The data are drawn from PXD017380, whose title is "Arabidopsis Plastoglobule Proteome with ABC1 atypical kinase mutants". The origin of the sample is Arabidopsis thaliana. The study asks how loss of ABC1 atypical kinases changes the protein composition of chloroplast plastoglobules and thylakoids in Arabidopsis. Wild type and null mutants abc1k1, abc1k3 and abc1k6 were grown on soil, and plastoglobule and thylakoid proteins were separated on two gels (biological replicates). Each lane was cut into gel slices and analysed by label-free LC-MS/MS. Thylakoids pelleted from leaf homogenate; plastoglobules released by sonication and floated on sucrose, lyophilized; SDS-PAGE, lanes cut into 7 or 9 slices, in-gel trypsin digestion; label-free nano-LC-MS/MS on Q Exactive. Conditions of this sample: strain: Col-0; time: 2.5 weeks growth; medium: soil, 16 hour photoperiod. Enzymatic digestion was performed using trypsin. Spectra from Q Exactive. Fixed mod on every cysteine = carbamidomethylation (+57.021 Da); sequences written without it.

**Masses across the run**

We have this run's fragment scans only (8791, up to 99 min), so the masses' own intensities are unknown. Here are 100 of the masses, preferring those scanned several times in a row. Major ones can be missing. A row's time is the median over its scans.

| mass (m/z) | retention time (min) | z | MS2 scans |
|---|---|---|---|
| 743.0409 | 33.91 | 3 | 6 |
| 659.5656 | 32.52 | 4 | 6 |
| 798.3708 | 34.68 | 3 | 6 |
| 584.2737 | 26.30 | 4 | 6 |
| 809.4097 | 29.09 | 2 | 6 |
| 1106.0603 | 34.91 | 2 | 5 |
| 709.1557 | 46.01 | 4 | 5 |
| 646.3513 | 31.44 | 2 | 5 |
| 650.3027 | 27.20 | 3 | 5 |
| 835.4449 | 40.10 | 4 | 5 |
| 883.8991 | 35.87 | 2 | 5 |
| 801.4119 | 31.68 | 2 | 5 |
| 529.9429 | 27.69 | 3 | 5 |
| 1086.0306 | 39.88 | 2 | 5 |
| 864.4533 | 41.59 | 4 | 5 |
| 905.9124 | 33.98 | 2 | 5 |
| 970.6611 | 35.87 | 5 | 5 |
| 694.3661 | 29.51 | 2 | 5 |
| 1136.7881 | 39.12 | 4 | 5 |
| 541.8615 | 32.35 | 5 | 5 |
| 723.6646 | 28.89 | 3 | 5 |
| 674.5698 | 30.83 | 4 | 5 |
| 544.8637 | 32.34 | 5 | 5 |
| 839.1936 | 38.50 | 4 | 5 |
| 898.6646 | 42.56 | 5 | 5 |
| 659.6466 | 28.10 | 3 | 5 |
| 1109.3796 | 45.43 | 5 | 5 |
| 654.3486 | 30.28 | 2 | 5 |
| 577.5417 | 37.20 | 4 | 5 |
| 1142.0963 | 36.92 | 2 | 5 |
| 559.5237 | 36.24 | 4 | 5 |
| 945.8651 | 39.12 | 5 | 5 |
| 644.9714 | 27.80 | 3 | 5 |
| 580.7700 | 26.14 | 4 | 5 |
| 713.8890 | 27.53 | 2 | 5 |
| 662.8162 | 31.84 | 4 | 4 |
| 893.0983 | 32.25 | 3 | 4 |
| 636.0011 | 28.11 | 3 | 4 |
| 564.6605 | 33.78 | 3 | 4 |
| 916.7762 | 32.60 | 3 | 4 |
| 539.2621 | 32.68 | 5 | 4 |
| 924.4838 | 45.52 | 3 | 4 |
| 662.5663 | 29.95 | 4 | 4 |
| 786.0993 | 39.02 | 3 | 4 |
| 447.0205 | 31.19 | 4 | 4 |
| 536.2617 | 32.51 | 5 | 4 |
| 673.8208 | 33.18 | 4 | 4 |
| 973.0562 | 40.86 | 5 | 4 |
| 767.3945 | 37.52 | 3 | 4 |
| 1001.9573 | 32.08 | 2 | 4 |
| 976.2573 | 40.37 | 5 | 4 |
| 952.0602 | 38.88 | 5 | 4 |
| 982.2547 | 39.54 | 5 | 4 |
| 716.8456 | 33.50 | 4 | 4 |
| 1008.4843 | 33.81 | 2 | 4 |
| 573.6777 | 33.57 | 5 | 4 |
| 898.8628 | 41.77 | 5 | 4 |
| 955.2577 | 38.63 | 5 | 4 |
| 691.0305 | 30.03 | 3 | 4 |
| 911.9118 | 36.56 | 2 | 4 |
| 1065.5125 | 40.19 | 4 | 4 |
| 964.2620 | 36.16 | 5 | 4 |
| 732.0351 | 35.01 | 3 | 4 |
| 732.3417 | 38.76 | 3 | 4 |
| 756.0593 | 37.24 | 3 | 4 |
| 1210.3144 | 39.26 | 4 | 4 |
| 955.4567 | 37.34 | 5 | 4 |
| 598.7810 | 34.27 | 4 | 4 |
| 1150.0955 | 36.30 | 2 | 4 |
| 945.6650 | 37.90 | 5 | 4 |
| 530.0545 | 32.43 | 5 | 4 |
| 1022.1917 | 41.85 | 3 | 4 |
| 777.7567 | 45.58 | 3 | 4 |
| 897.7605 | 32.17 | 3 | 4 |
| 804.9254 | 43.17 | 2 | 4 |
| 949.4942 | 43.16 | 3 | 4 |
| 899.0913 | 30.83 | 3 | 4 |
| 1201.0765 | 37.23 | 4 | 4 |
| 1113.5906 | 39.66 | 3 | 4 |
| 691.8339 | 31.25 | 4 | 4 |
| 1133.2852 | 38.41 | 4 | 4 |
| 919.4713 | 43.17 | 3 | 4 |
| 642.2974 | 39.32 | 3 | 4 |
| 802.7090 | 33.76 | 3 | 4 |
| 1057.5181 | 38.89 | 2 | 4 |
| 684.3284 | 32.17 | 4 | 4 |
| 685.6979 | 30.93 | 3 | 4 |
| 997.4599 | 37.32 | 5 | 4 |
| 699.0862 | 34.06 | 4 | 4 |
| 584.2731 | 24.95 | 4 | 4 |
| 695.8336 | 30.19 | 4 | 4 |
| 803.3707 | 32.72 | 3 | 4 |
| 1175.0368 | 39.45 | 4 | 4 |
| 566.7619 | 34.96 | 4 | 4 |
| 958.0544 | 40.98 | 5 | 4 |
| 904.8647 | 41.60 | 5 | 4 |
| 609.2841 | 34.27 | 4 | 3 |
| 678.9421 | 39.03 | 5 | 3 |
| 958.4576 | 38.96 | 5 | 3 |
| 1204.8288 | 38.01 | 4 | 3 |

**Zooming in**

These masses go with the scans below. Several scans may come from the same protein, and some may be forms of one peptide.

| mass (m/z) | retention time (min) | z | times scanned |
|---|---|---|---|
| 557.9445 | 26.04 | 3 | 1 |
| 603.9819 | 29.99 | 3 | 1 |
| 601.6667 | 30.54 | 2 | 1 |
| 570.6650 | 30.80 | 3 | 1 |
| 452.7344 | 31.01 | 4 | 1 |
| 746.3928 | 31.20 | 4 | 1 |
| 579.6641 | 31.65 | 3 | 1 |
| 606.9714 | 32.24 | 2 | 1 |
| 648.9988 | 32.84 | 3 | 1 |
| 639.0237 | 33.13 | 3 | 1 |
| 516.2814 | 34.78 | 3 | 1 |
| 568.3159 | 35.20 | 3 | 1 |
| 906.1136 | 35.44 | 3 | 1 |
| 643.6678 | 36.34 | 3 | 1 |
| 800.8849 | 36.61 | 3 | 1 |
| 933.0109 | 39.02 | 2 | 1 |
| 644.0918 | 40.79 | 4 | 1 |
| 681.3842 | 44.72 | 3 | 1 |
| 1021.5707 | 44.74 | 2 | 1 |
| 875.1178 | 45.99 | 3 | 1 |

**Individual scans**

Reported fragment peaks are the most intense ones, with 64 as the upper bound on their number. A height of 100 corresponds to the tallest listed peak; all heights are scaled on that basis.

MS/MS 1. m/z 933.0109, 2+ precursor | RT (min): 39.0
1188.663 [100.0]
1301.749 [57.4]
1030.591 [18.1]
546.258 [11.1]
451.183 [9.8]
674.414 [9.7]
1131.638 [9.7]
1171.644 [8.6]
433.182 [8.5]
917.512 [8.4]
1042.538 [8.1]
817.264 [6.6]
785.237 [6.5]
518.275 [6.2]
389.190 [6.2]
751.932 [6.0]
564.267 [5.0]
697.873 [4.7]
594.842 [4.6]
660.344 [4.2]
First choice: SFESLLGTLQDKANTLK, probability 0.99
Source protein: Transaldolase (AN1_LOCUS22108, A0A654G0W2)
Peaks accounted for:
m/z 674.414: y6
m/z 917.512: y8
m/z 1030.591: y9
m/z 1131.638: y10
m/z 1188.663: y11
m/z 594.842: y11^2+
m/z 1301.749: y12
m/z 451.183: b4
m/z 564.267: b5
m/z 660.344: b12^2+
m/z 1171.644: y11-NH3
m/z 546.258: b5-H2O

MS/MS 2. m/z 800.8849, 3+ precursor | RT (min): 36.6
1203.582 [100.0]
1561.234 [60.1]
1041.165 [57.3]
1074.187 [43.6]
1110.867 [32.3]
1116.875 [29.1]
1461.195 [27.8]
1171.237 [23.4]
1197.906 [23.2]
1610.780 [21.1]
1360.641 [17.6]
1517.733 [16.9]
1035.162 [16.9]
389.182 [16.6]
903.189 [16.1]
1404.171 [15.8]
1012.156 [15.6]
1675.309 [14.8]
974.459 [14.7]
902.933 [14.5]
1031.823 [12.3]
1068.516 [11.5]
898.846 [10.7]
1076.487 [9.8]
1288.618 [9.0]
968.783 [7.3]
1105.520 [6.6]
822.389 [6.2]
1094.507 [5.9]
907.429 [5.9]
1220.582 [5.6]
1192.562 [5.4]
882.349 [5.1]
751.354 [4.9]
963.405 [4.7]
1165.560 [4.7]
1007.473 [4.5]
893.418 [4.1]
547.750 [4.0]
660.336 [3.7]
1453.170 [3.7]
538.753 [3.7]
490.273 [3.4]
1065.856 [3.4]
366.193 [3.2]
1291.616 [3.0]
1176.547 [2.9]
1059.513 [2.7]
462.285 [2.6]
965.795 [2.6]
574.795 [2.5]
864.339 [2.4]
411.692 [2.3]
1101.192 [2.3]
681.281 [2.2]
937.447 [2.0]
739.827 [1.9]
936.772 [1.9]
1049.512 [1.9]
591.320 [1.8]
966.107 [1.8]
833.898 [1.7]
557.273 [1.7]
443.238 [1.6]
First choice: unassigned

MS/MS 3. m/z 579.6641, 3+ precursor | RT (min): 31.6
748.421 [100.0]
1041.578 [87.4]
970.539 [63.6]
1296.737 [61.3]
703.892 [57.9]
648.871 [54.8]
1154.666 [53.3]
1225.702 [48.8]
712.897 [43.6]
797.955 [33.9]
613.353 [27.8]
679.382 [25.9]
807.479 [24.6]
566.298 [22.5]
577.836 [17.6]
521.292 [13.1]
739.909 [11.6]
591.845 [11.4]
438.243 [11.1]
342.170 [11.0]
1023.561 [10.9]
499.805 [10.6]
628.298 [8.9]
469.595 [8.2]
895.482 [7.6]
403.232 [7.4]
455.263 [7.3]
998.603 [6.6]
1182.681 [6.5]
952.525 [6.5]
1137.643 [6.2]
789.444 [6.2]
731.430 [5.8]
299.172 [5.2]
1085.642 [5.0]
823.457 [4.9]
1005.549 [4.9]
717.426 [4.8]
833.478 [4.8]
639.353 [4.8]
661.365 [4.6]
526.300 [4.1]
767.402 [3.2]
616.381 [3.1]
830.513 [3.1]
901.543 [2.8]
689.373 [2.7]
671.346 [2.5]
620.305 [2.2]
First choice: AAVAQAALAYKLYQQK, probability 0.99
Source protein: Transaldolase (AN1_LOCUS22108, A0A654G0W2)
Peaks accounted for:
m/z 403.232: y3
m/z 566.298: y4
m/z 679.382: y5
m/z 807.479: y6
m/z 970.539: y7
m/z 1041.578: y8
m/z 521.292: y8^2+
m/z 1154.666: y9
m/z 577.836: y9^2+
m/z 1225.702: y10
m/z 613.353: y10^2+
m/z 1296.737: y11
m/z 648.871: y11^2+
m/z 712.897: y12^2+
m/z 748.421: y13^2+
m/z 797.955: y14^2+
m/z 833.478: y15^2+
m/z 1137.643: y9-NH3
m/z 739.909: y13-NH3^2+
m/z 789.444: y14-NH3^2+
m/z 299.172: internal-VAQ
Another precursor seems to contribute: LLEEAPSPALTAELRK/3 at m/z 580.00, with y5 616.381, y6 717.426, y7 830.513, y9 998.603, y10 1085.642

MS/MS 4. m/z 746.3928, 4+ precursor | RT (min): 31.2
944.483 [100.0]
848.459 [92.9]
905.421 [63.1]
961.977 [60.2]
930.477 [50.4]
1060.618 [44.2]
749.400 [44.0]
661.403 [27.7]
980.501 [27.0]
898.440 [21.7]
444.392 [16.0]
First choice: IHAVQAEVLVLASGKDM[Oxidation]M[Oxidation]LPSQEEAKR, probability 0.60; else other, probability 0.40
Source protein: Phytyl ester synthase 1, chloroplastic (PES1, Q9ZVN2), if the peptide is right
Peaks accounted for:
m/z 944.483: y8
m/z 905.421: y16^2+
m/z 961.977: y17^2+
m/z 749.400: b7
m/z 848.459: b8
m/z 1060.618: b10

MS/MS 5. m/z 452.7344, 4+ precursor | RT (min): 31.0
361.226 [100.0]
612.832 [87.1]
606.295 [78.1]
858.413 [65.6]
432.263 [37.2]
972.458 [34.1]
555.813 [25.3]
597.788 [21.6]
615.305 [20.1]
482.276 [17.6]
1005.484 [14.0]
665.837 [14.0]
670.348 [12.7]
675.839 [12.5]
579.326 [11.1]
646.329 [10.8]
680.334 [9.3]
First choice: EKNPDNFRLDFAVSR, probability 0.99
Source protein: Ferredoxin--NADP reductase, leaf isozyme 1, chloroplastic (LFNR1, Q9FKW6)
Peaks accounted for:
m/z 361.226: y3
m/z 432.263: y4
m/z 579.326: y5
m/z 482.276: y8^2+
m/z 555.813: y9^2+
m/z 612.832: y10^2+
m/z 670.348: y11^2+
m/z 615.305: b10^2+
m/z 606.295: b10-H2O^2+
m/z 680.334: b11-NH3^2+

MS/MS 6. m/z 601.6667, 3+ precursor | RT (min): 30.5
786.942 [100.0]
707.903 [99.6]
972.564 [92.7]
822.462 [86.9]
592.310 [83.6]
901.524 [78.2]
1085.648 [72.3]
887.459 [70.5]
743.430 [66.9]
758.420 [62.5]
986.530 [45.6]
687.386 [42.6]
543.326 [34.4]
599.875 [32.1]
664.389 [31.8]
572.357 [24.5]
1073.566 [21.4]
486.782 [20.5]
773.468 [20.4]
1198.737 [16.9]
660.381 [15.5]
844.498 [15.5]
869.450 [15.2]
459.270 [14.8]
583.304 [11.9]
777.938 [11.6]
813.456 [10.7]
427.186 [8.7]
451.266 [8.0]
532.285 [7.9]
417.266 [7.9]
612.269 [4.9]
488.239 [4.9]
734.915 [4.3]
First choice: GTASASEILAGALKDNKR with an M+1 precursor, probability 0.99
Source protein: Carboxyl-terminal-processing peptidase 2, chloroplastic (CTPA2, O23614)
Peaks accounted for:
m/z 532.285: y4
m/z 660.381: y5
m/z 773.468: y6
m/z 844.498: y7
m/z 901.524: y8
m/z 451.266: y8^2+
m/z 972.564: y9
m/z 486.782: y9^2+
m/z 1085.648: y10
m/z 543.326: y10^2+
m/z 1198.737: y11
m/z 599.875: y11^2+
m/z 664.389: y12^2+
m/z 707.903: y13^2+
m/z 743.430: y14^2+
m/z 786.942: y15^2+
m/z 822.462: y16^2+
m/z 734.915: y14-NH3^2+
m/z 777.938: y15-H2O^2+
m/z 813.456: y16-H2O^2+

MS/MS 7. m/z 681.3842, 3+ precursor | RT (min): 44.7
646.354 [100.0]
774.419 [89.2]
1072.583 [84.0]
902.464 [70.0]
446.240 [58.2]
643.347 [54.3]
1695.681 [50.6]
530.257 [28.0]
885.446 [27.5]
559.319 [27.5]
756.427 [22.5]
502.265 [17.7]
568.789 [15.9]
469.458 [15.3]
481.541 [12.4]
First choice: ITPDFAVLLGLQQSLSPSR, probability 0.90
Source protein: SufE-like protein 1, chloroplastic/mitochondrial (SUFE1, Q84W65)
Peaks accounted for:
m/z 446.240: y4
m/z 559.319: y5
m/z 646.354: y6
m/z 774.419: y7
m/z 902.464: y8
m/z 1072.583: y10
m/z 885.446: y8-NH3
m/z 643.347: internal-PDFAVL

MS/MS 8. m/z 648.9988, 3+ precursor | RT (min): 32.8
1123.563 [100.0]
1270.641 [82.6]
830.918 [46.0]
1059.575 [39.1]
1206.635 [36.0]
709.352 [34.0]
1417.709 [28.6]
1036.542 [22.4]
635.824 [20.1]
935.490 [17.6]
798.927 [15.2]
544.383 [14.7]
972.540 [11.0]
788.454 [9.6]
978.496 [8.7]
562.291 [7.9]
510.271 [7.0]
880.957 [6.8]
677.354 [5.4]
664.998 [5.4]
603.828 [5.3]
First choice: NAVGSVFFSTM[Oxidation]EDGKIVK, probability 0.90
Source protein: Phytyl ester synthase 1, chloroplastic (PES1, Q9ZVN2)
Peaks accounted for:
m/z 544.383: y5
m/z 788.454: y7
m/z 935.490: y8
m/z 1036.542: y9
m/z 1123.563: y10
m/z 562.291: y10^2+
m/z 1270.641: y11
m/z 635.824: y11^2+
m/z 1417.709: y12
m/z 709.352: y12^2+
m/z 830.918: y15^2+
m/z 972.540: y9-CH4SO
m/z 1059.575: y10-CH4SO
m/z 1206.635: y11-CH4SO
m/z 603.828: y11-CH4SO^2+
m/z 677.354: y12-CH4SO^2+
m/z 510.271: b6-H2O

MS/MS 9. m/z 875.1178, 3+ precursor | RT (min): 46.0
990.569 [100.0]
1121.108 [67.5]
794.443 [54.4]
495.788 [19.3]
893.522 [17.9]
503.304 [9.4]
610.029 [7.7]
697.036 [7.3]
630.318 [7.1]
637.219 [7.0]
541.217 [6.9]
First choice: AFDYGDWIKVFGAYPVTATNLFK, probability 0.60; else other, probability 0.40
Source protein: Phytyl ester synthase 1, chloroplastic (PES1, Q9ZVN2), if the peptide is right
Peaks accounted for:
m/z 794.443: y7
m/z 893.522: y8
m/z 990.569: y9
m/z 495.788: y9^2+

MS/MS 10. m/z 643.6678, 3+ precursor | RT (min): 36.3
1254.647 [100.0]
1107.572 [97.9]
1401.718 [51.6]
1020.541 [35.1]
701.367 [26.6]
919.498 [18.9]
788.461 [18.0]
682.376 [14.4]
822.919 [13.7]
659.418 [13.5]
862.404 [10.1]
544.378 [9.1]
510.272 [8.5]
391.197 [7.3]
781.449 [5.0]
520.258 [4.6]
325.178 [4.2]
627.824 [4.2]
Relative to scan 8, this peptide measures about 15.99 Da lighter. Shared peaks include scan 8's y5 and y7. Moved by the same mass, divided by the ion's charge: that scan's y8 to 919.498, y9 to 1020.541, y10 to 1107.572, y11 to 1254.647, y11^2+ to 627.824.
First choice: NAVGSVFFSTMEDGKIVK, probability 0.99
Source protein: Phytyl ester synthase 1, chloroplastic (PES1, Q9ZVN2)
Peaks accounted for:
m/z 544.378: y5
m/z 659.418: y6
m/z 788.461: y7
m/z 919.498: y8
m/z 1020.541: y9
m/z 1107.572: y10
m/z 1254.647: y11
m/z 627.824: y11^2+
m/z 1401.718: y12
m/z 701.367: y12^2+
m/z 822.919: y15^2+
m/z 510.272: b6-H2O
m/z 391.197: internal-GSVF

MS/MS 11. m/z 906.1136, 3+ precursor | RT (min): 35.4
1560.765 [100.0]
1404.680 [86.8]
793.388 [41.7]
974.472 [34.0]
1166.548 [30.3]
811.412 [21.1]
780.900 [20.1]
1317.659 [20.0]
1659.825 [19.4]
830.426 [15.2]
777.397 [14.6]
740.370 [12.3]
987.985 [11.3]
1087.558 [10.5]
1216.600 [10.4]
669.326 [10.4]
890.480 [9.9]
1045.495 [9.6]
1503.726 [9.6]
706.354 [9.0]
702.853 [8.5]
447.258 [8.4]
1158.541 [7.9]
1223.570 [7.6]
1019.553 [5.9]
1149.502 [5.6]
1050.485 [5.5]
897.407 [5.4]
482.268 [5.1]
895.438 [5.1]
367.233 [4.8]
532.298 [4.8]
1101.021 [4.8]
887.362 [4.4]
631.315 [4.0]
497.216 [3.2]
First choice: GITINENGEEVGVSTEIYAAHEIDR, probability 0.99
Source protein: 3-isopropylmalate dehydrogenase 1, chloroplastic (IMDH1, Q9FMT1)
Peaks accounted for:
m/z 669.326: y5
m/z 740.370: y6
m/z 811.412: y7
m/z 974.472: y8
m/z 1087.558: y9
m/z 1216.600: y10
m/z 1317.659: y11
m/z 1404.680: y12
m/z 702.853: y12^2+
m/z 1503.726: y13
m/z 1560.765: y14
m/z 780.900: y14^2+
m/z 1659.825: y15
m/z 830.426: y15^2+
m/z 987.985: y18^2+
m/z 1166.548: y21^2+
m/z 793.388: y7-H2O
m/z 1101.021: y20-NH3^2+
m/z 367.233: b4-H2O
m/z 482.268: b5-NH3

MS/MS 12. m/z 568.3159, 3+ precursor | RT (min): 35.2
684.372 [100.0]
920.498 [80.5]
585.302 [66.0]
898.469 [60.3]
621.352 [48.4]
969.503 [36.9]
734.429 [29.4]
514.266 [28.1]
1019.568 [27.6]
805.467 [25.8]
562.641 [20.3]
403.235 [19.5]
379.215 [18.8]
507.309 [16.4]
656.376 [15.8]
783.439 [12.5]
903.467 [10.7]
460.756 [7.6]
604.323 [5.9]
First choice: RIEDAVVDALNKGFR, probability 0.99
Source protein: 3-isopropylmalate dehydrogenase 1, chloroplastic (IMDH1, Q9FMT1)
Peaks accounted for:
m/z 379.215: y3
m/z 507.309: y4
m/z 621.352: y5
m/z 734.429: y6
m/z 805.467: y7
m/z 403.235: y7^2+
m/z 920.498: y8
m/z 460.756: y8^2+
m/z 1019.568: y9
m/z 514.266: b4
m/z 585.302: b5
m/z 684.372: b6
m/z 783.439: b7
m/z 898.469: b8
m/z 969.503: b9
m/z 604.323: y5-NH3
m/z 903.467: y8-NH3
m/z 656.376: a6
m/z 562.641: precursor-NH3^3+

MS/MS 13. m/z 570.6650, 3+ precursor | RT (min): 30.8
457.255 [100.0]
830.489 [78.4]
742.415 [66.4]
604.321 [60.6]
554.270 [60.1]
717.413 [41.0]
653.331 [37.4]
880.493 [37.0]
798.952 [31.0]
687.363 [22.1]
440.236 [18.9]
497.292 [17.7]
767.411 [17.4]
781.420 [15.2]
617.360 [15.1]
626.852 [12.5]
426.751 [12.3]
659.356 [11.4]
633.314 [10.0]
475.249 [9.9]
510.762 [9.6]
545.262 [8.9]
First choice: LLDSKSHVLLFPGGAR, probability 0.90
Source protein: Phytyl ester synthase 1, chloroplastic (PES1, Q9ZVN2)
Peaks accounted for:
m/z 457.255: y5
m/z 604.321: y6
m/z 717.413: y7
m/z 830.489: y8
m/z 742.415: y14^2+
m/z 798.952: y15^2+
m/z 781.420: b7
m/z 880.493: b8
m/z 497.292: b9^2+
m/z 440.236: y5-NH3

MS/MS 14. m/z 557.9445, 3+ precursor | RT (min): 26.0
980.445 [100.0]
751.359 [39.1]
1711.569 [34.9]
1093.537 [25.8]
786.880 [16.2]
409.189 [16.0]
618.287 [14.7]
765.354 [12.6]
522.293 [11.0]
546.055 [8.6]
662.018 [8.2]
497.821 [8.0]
First choice: VAAAEHISQFNEEAR, probability 0.90
Source protein: WD-40 repeat-containing protein MSI4 (MSI4, O22607)
Peaks accounted for:
m/z 618.287: y5
m/z 765.354: y6
m/z 980.445: y8
m/z 1093.537: y9
m/z 751.359: y13^2+
m/z 786.880: y14^2+

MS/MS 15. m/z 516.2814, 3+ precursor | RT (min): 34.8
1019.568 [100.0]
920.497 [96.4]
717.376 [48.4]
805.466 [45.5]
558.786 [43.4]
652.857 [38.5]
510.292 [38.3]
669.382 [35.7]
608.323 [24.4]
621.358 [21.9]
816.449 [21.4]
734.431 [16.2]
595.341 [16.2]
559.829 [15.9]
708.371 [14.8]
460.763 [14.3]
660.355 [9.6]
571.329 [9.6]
Compared with scan 12, the neutral mass is about 156.10 Da lighter. Recurring here: that scan's y5, y6, y7, y8, y8^2+ and y9.
First choice: IEDAVVDALNKGFR, probability 0.99
Source protein: 3-isopropylmalate dehydrogenase 1, chloroplastic (IMDH1, Q9FMT1) (or a close relative)
Peaks accounted for:
m/z 621.358: y5
m/z 734.431: y6
m/z 805.466: y7
m/z 920.497: y8
m/z 460.763: y8^2+
m/z 1019.568: y9
m/z 510.292: y9^2+
m/z 559.829: y10^2+
m/z 595.341: y11^2+
m/z 652.857: y12^2+
m/z 717.376: y13^2+
m/z 708.371: y13-H2O^2+

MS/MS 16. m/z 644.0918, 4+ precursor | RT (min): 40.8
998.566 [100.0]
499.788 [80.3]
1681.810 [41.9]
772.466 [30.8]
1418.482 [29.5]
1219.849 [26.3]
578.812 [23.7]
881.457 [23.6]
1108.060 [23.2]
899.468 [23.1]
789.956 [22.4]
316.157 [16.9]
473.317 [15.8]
First choice: VDTLMDKMLEQIGTPEALDLRGK, probability 0.60; else other, probability 0.40
Source protein: Transaldolase (AN1_LOCUS22108, A0A654G0W2), if the peptide is right
Peaks accounted for:
m/z 473.317: y4
m/z 772.466: y7
m/z 998.566: y9
m/z 499.788: y9^2+
m/z 578.812: y11^2+

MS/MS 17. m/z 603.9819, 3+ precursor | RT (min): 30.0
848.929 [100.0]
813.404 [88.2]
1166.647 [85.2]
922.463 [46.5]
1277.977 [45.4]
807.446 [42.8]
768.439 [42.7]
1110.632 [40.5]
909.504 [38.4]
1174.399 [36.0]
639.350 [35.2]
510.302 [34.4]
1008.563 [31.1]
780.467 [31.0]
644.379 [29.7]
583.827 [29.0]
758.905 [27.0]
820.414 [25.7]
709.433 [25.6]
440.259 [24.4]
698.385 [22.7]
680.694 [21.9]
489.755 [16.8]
First choice: LADDTQGTVEAAKYLSK, probability 0.99
Source protein: Transaldolase (AN1_LOCUS22108, A0A654G0W2)
Peaks accounted for:
m/z 510.302: y4
m/z 709.433: y6
m/z 780.467: y7
m/z 909.504: y8
m/z 1008.563: y9
m/z 1166.647: y11
m/z 583.827: y11^2+
m/z 698.385: y13^2+
m/z 813.404: y15^2+
m/z 848.929: y16^2+
m/z 639.350: y12-NH3^2+

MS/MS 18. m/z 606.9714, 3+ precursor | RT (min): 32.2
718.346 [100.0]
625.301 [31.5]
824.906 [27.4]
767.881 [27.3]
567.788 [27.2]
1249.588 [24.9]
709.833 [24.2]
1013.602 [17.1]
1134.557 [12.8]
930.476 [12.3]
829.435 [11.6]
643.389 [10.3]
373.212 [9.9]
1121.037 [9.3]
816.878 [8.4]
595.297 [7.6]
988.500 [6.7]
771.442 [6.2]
First choice: GLNVWDGFTHRYPEK, probability 0.99
Source protein: Myrosinase 2 (TGG2, Q9C5C2) (or a close relative)
Peaks accounted for:
m/z 373.212: y3
m/z 829.435: y6
m/z 930.476: y7
m/z 1134.557: y9
m/z 567.788: y9^2+
m/z 1249.588: y10
m/z 625.301: y10^2+
m/z 718.346: y11^2+
m/z 767.881: y12^2+
m/z 824.906: y13^2+
m/z 709.833: y11-NH3^2+

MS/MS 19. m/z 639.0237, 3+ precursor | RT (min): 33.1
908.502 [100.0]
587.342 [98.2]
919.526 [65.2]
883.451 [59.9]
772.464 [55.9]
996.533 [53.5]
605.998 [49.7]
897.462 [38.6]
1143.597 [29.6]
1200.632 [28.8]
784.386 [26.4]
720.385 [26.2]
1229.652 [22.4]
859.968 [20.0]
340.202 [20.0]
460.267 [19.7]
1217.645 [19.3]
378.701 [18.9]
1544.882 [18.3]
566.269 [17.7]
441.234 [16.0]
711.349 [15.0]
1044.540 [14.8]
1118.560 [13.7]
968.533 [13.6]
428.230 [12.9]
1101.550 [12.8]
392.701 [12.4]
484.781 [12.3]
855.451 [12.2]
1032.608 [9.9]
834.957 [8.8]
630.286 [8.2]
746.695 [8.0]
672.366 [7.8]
First choice: VPGRFYYLFGKPIETK, probability 0.99
Source protein: Phytyl ester synthase 1, chloroplastic (PES1, Q9ZVN2)
Peaks accounted for:
m/z 587.342: y5
m/z 772.464: y7
m/z 919.526: y8
m/z 460.267: y8^2+
m/z 1032.608: y9
m/z 859.968: y14^2+
m/z 908.502: y15^2+
m/z 605.998: y15^3+
m/z 720.385: b6
m/z 883.451: b7
m/z 996.533: b8
m/z 1143.597: b9
m/z 1200.632: b10
m/z 855.451: a7
m/z 968.533: a8
m/z 441.234: internal-PIET
m/z 784.386: internal-PGRFYY

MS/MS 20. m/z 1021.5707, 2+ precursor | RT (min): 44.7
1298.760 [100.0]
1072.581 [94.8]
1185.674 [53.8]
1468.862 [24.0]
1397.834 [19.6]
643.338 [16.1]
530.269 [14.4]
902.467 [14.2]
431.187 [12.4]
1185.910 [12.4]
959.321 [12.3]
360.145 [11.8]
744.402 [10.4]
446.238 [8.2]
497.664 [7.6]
The same neutral mass as scan 7, at another charge and at about the same time. Recurring here: scan 7's y4, y8 and y10.
First choice: ITPDFAVLLGLQQSLSPSR, probability 0.90
Source protein: SufE-like protein 1, chloroplastic/mitochondrial (SUFE1, Q84W65)
Peaks accounted for:
m/z 446.238: y4
m/z 902.467: y8
m/z 1072.581: y10
m/z 1185.674: y11
m/z 1298.760: y12
m/z 1397.834: y13
m/z 1468.862: y14
m/z 744.402: b7
m/z 530.269: internal-PDFAV

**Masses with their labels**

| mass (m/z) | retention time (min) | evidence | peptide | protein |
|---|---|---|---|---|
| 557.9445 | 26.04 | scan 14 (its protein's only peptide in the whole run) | VAAAEHISQFNEEAR | MSI4 (rests on one peptide) |
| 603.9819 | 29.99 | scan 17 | LADDTQGTVEAAKYLSK | Transaldolase (A0A654G0W2) |
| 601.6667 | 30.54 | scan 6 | GTASASEILAGALKDNKR with an M+1 precursor | CTPA2 |
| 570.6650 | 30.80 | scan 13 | LLDSKSHVLLFPGGAR | PES1 |
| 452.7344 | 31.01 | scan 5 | EKNPDNFRLDFAVSR | LFNR1 |
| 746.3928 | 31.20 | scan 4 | IHAVQAEVLVLASGKDM[Oxidation]M[Oxidation]LPSQEEAKR (uncertain) | PES1, if the peptide is right |
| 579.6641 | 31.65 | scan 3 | AAVAQAALAYKLYQQK | Transaldolase (A0A654G0W2) |
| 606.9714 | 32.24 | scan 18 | GLNVWDGFTHRYPEK | TGG2 (or a close relative) |
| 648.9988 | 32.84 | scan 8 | NAVGSVFFSTM[Oxidation]EDGKIVK | PES1 |
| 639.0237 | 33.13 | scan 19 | VPGRFYYLFGKPIETK | PES1 |
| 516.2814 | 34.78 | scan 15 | IEDAVVDALNKGFR | IMDH1 (or a close relative) |
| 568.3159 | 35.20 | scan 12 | RIEDAVVDALNKGFR | IMDH1 |
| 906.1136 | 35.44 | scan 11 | GITINENGEEVGVSTEIYAAHEIDR | IMDH1 |
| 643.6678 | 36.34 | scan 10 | NAVGSVFFSTMEDGKIVK | PES1 |
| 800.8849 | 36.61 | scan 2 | not assigned | - |
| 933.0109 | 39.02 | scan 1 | SFESLLGTLQDKANTLK | Transaldolase (A0A654G0W2) |
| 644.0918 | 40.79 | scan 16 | VDTLMDKMLEQIGTPEALDLRGK (uncertain) | Transaldolase (A0A654G0W2), if the peptide is right |
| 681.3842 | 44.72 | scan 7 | ITPDFAVLLGLQQSLSPSR | SUFE1 |
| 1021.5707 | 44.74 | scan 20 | ITPDFAVLLGLQQSLSPSR | SUFE1 |
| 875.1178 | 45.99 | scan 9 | AFDYGDWIKVFGAYPVTATNLFK (uncertain) | PES1, if the peptide is right |

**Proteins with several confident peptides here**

- Scans 1, 3 and 17: 3 peptides of Transaldolase (AN1_LOCUS22108, A0A654G0W2). These scans cover residues 183-199, 297-312 and 418-434 of its 438 residues. Scan 16 may belong here too.
- Scans 8, 10, 13 and 19: 3 peptides of Phytyl ester synthase 1, chloroplastic (PES1, Q9ZVN2). These scans cover residues 419-436, 515-530 and 626-641 of its 704 residues. Scans 4 and 9 may belong here too.
- Scans 11, 12 and 15: 3 peptides of 3-isopropylmalate dehydrogenase 1, chloroplastic (IMDH1, Q9FMT1). These scans cover residues 191-215 and 362-376 of its 409 residues. 1 of the peptides could also come from a close relative.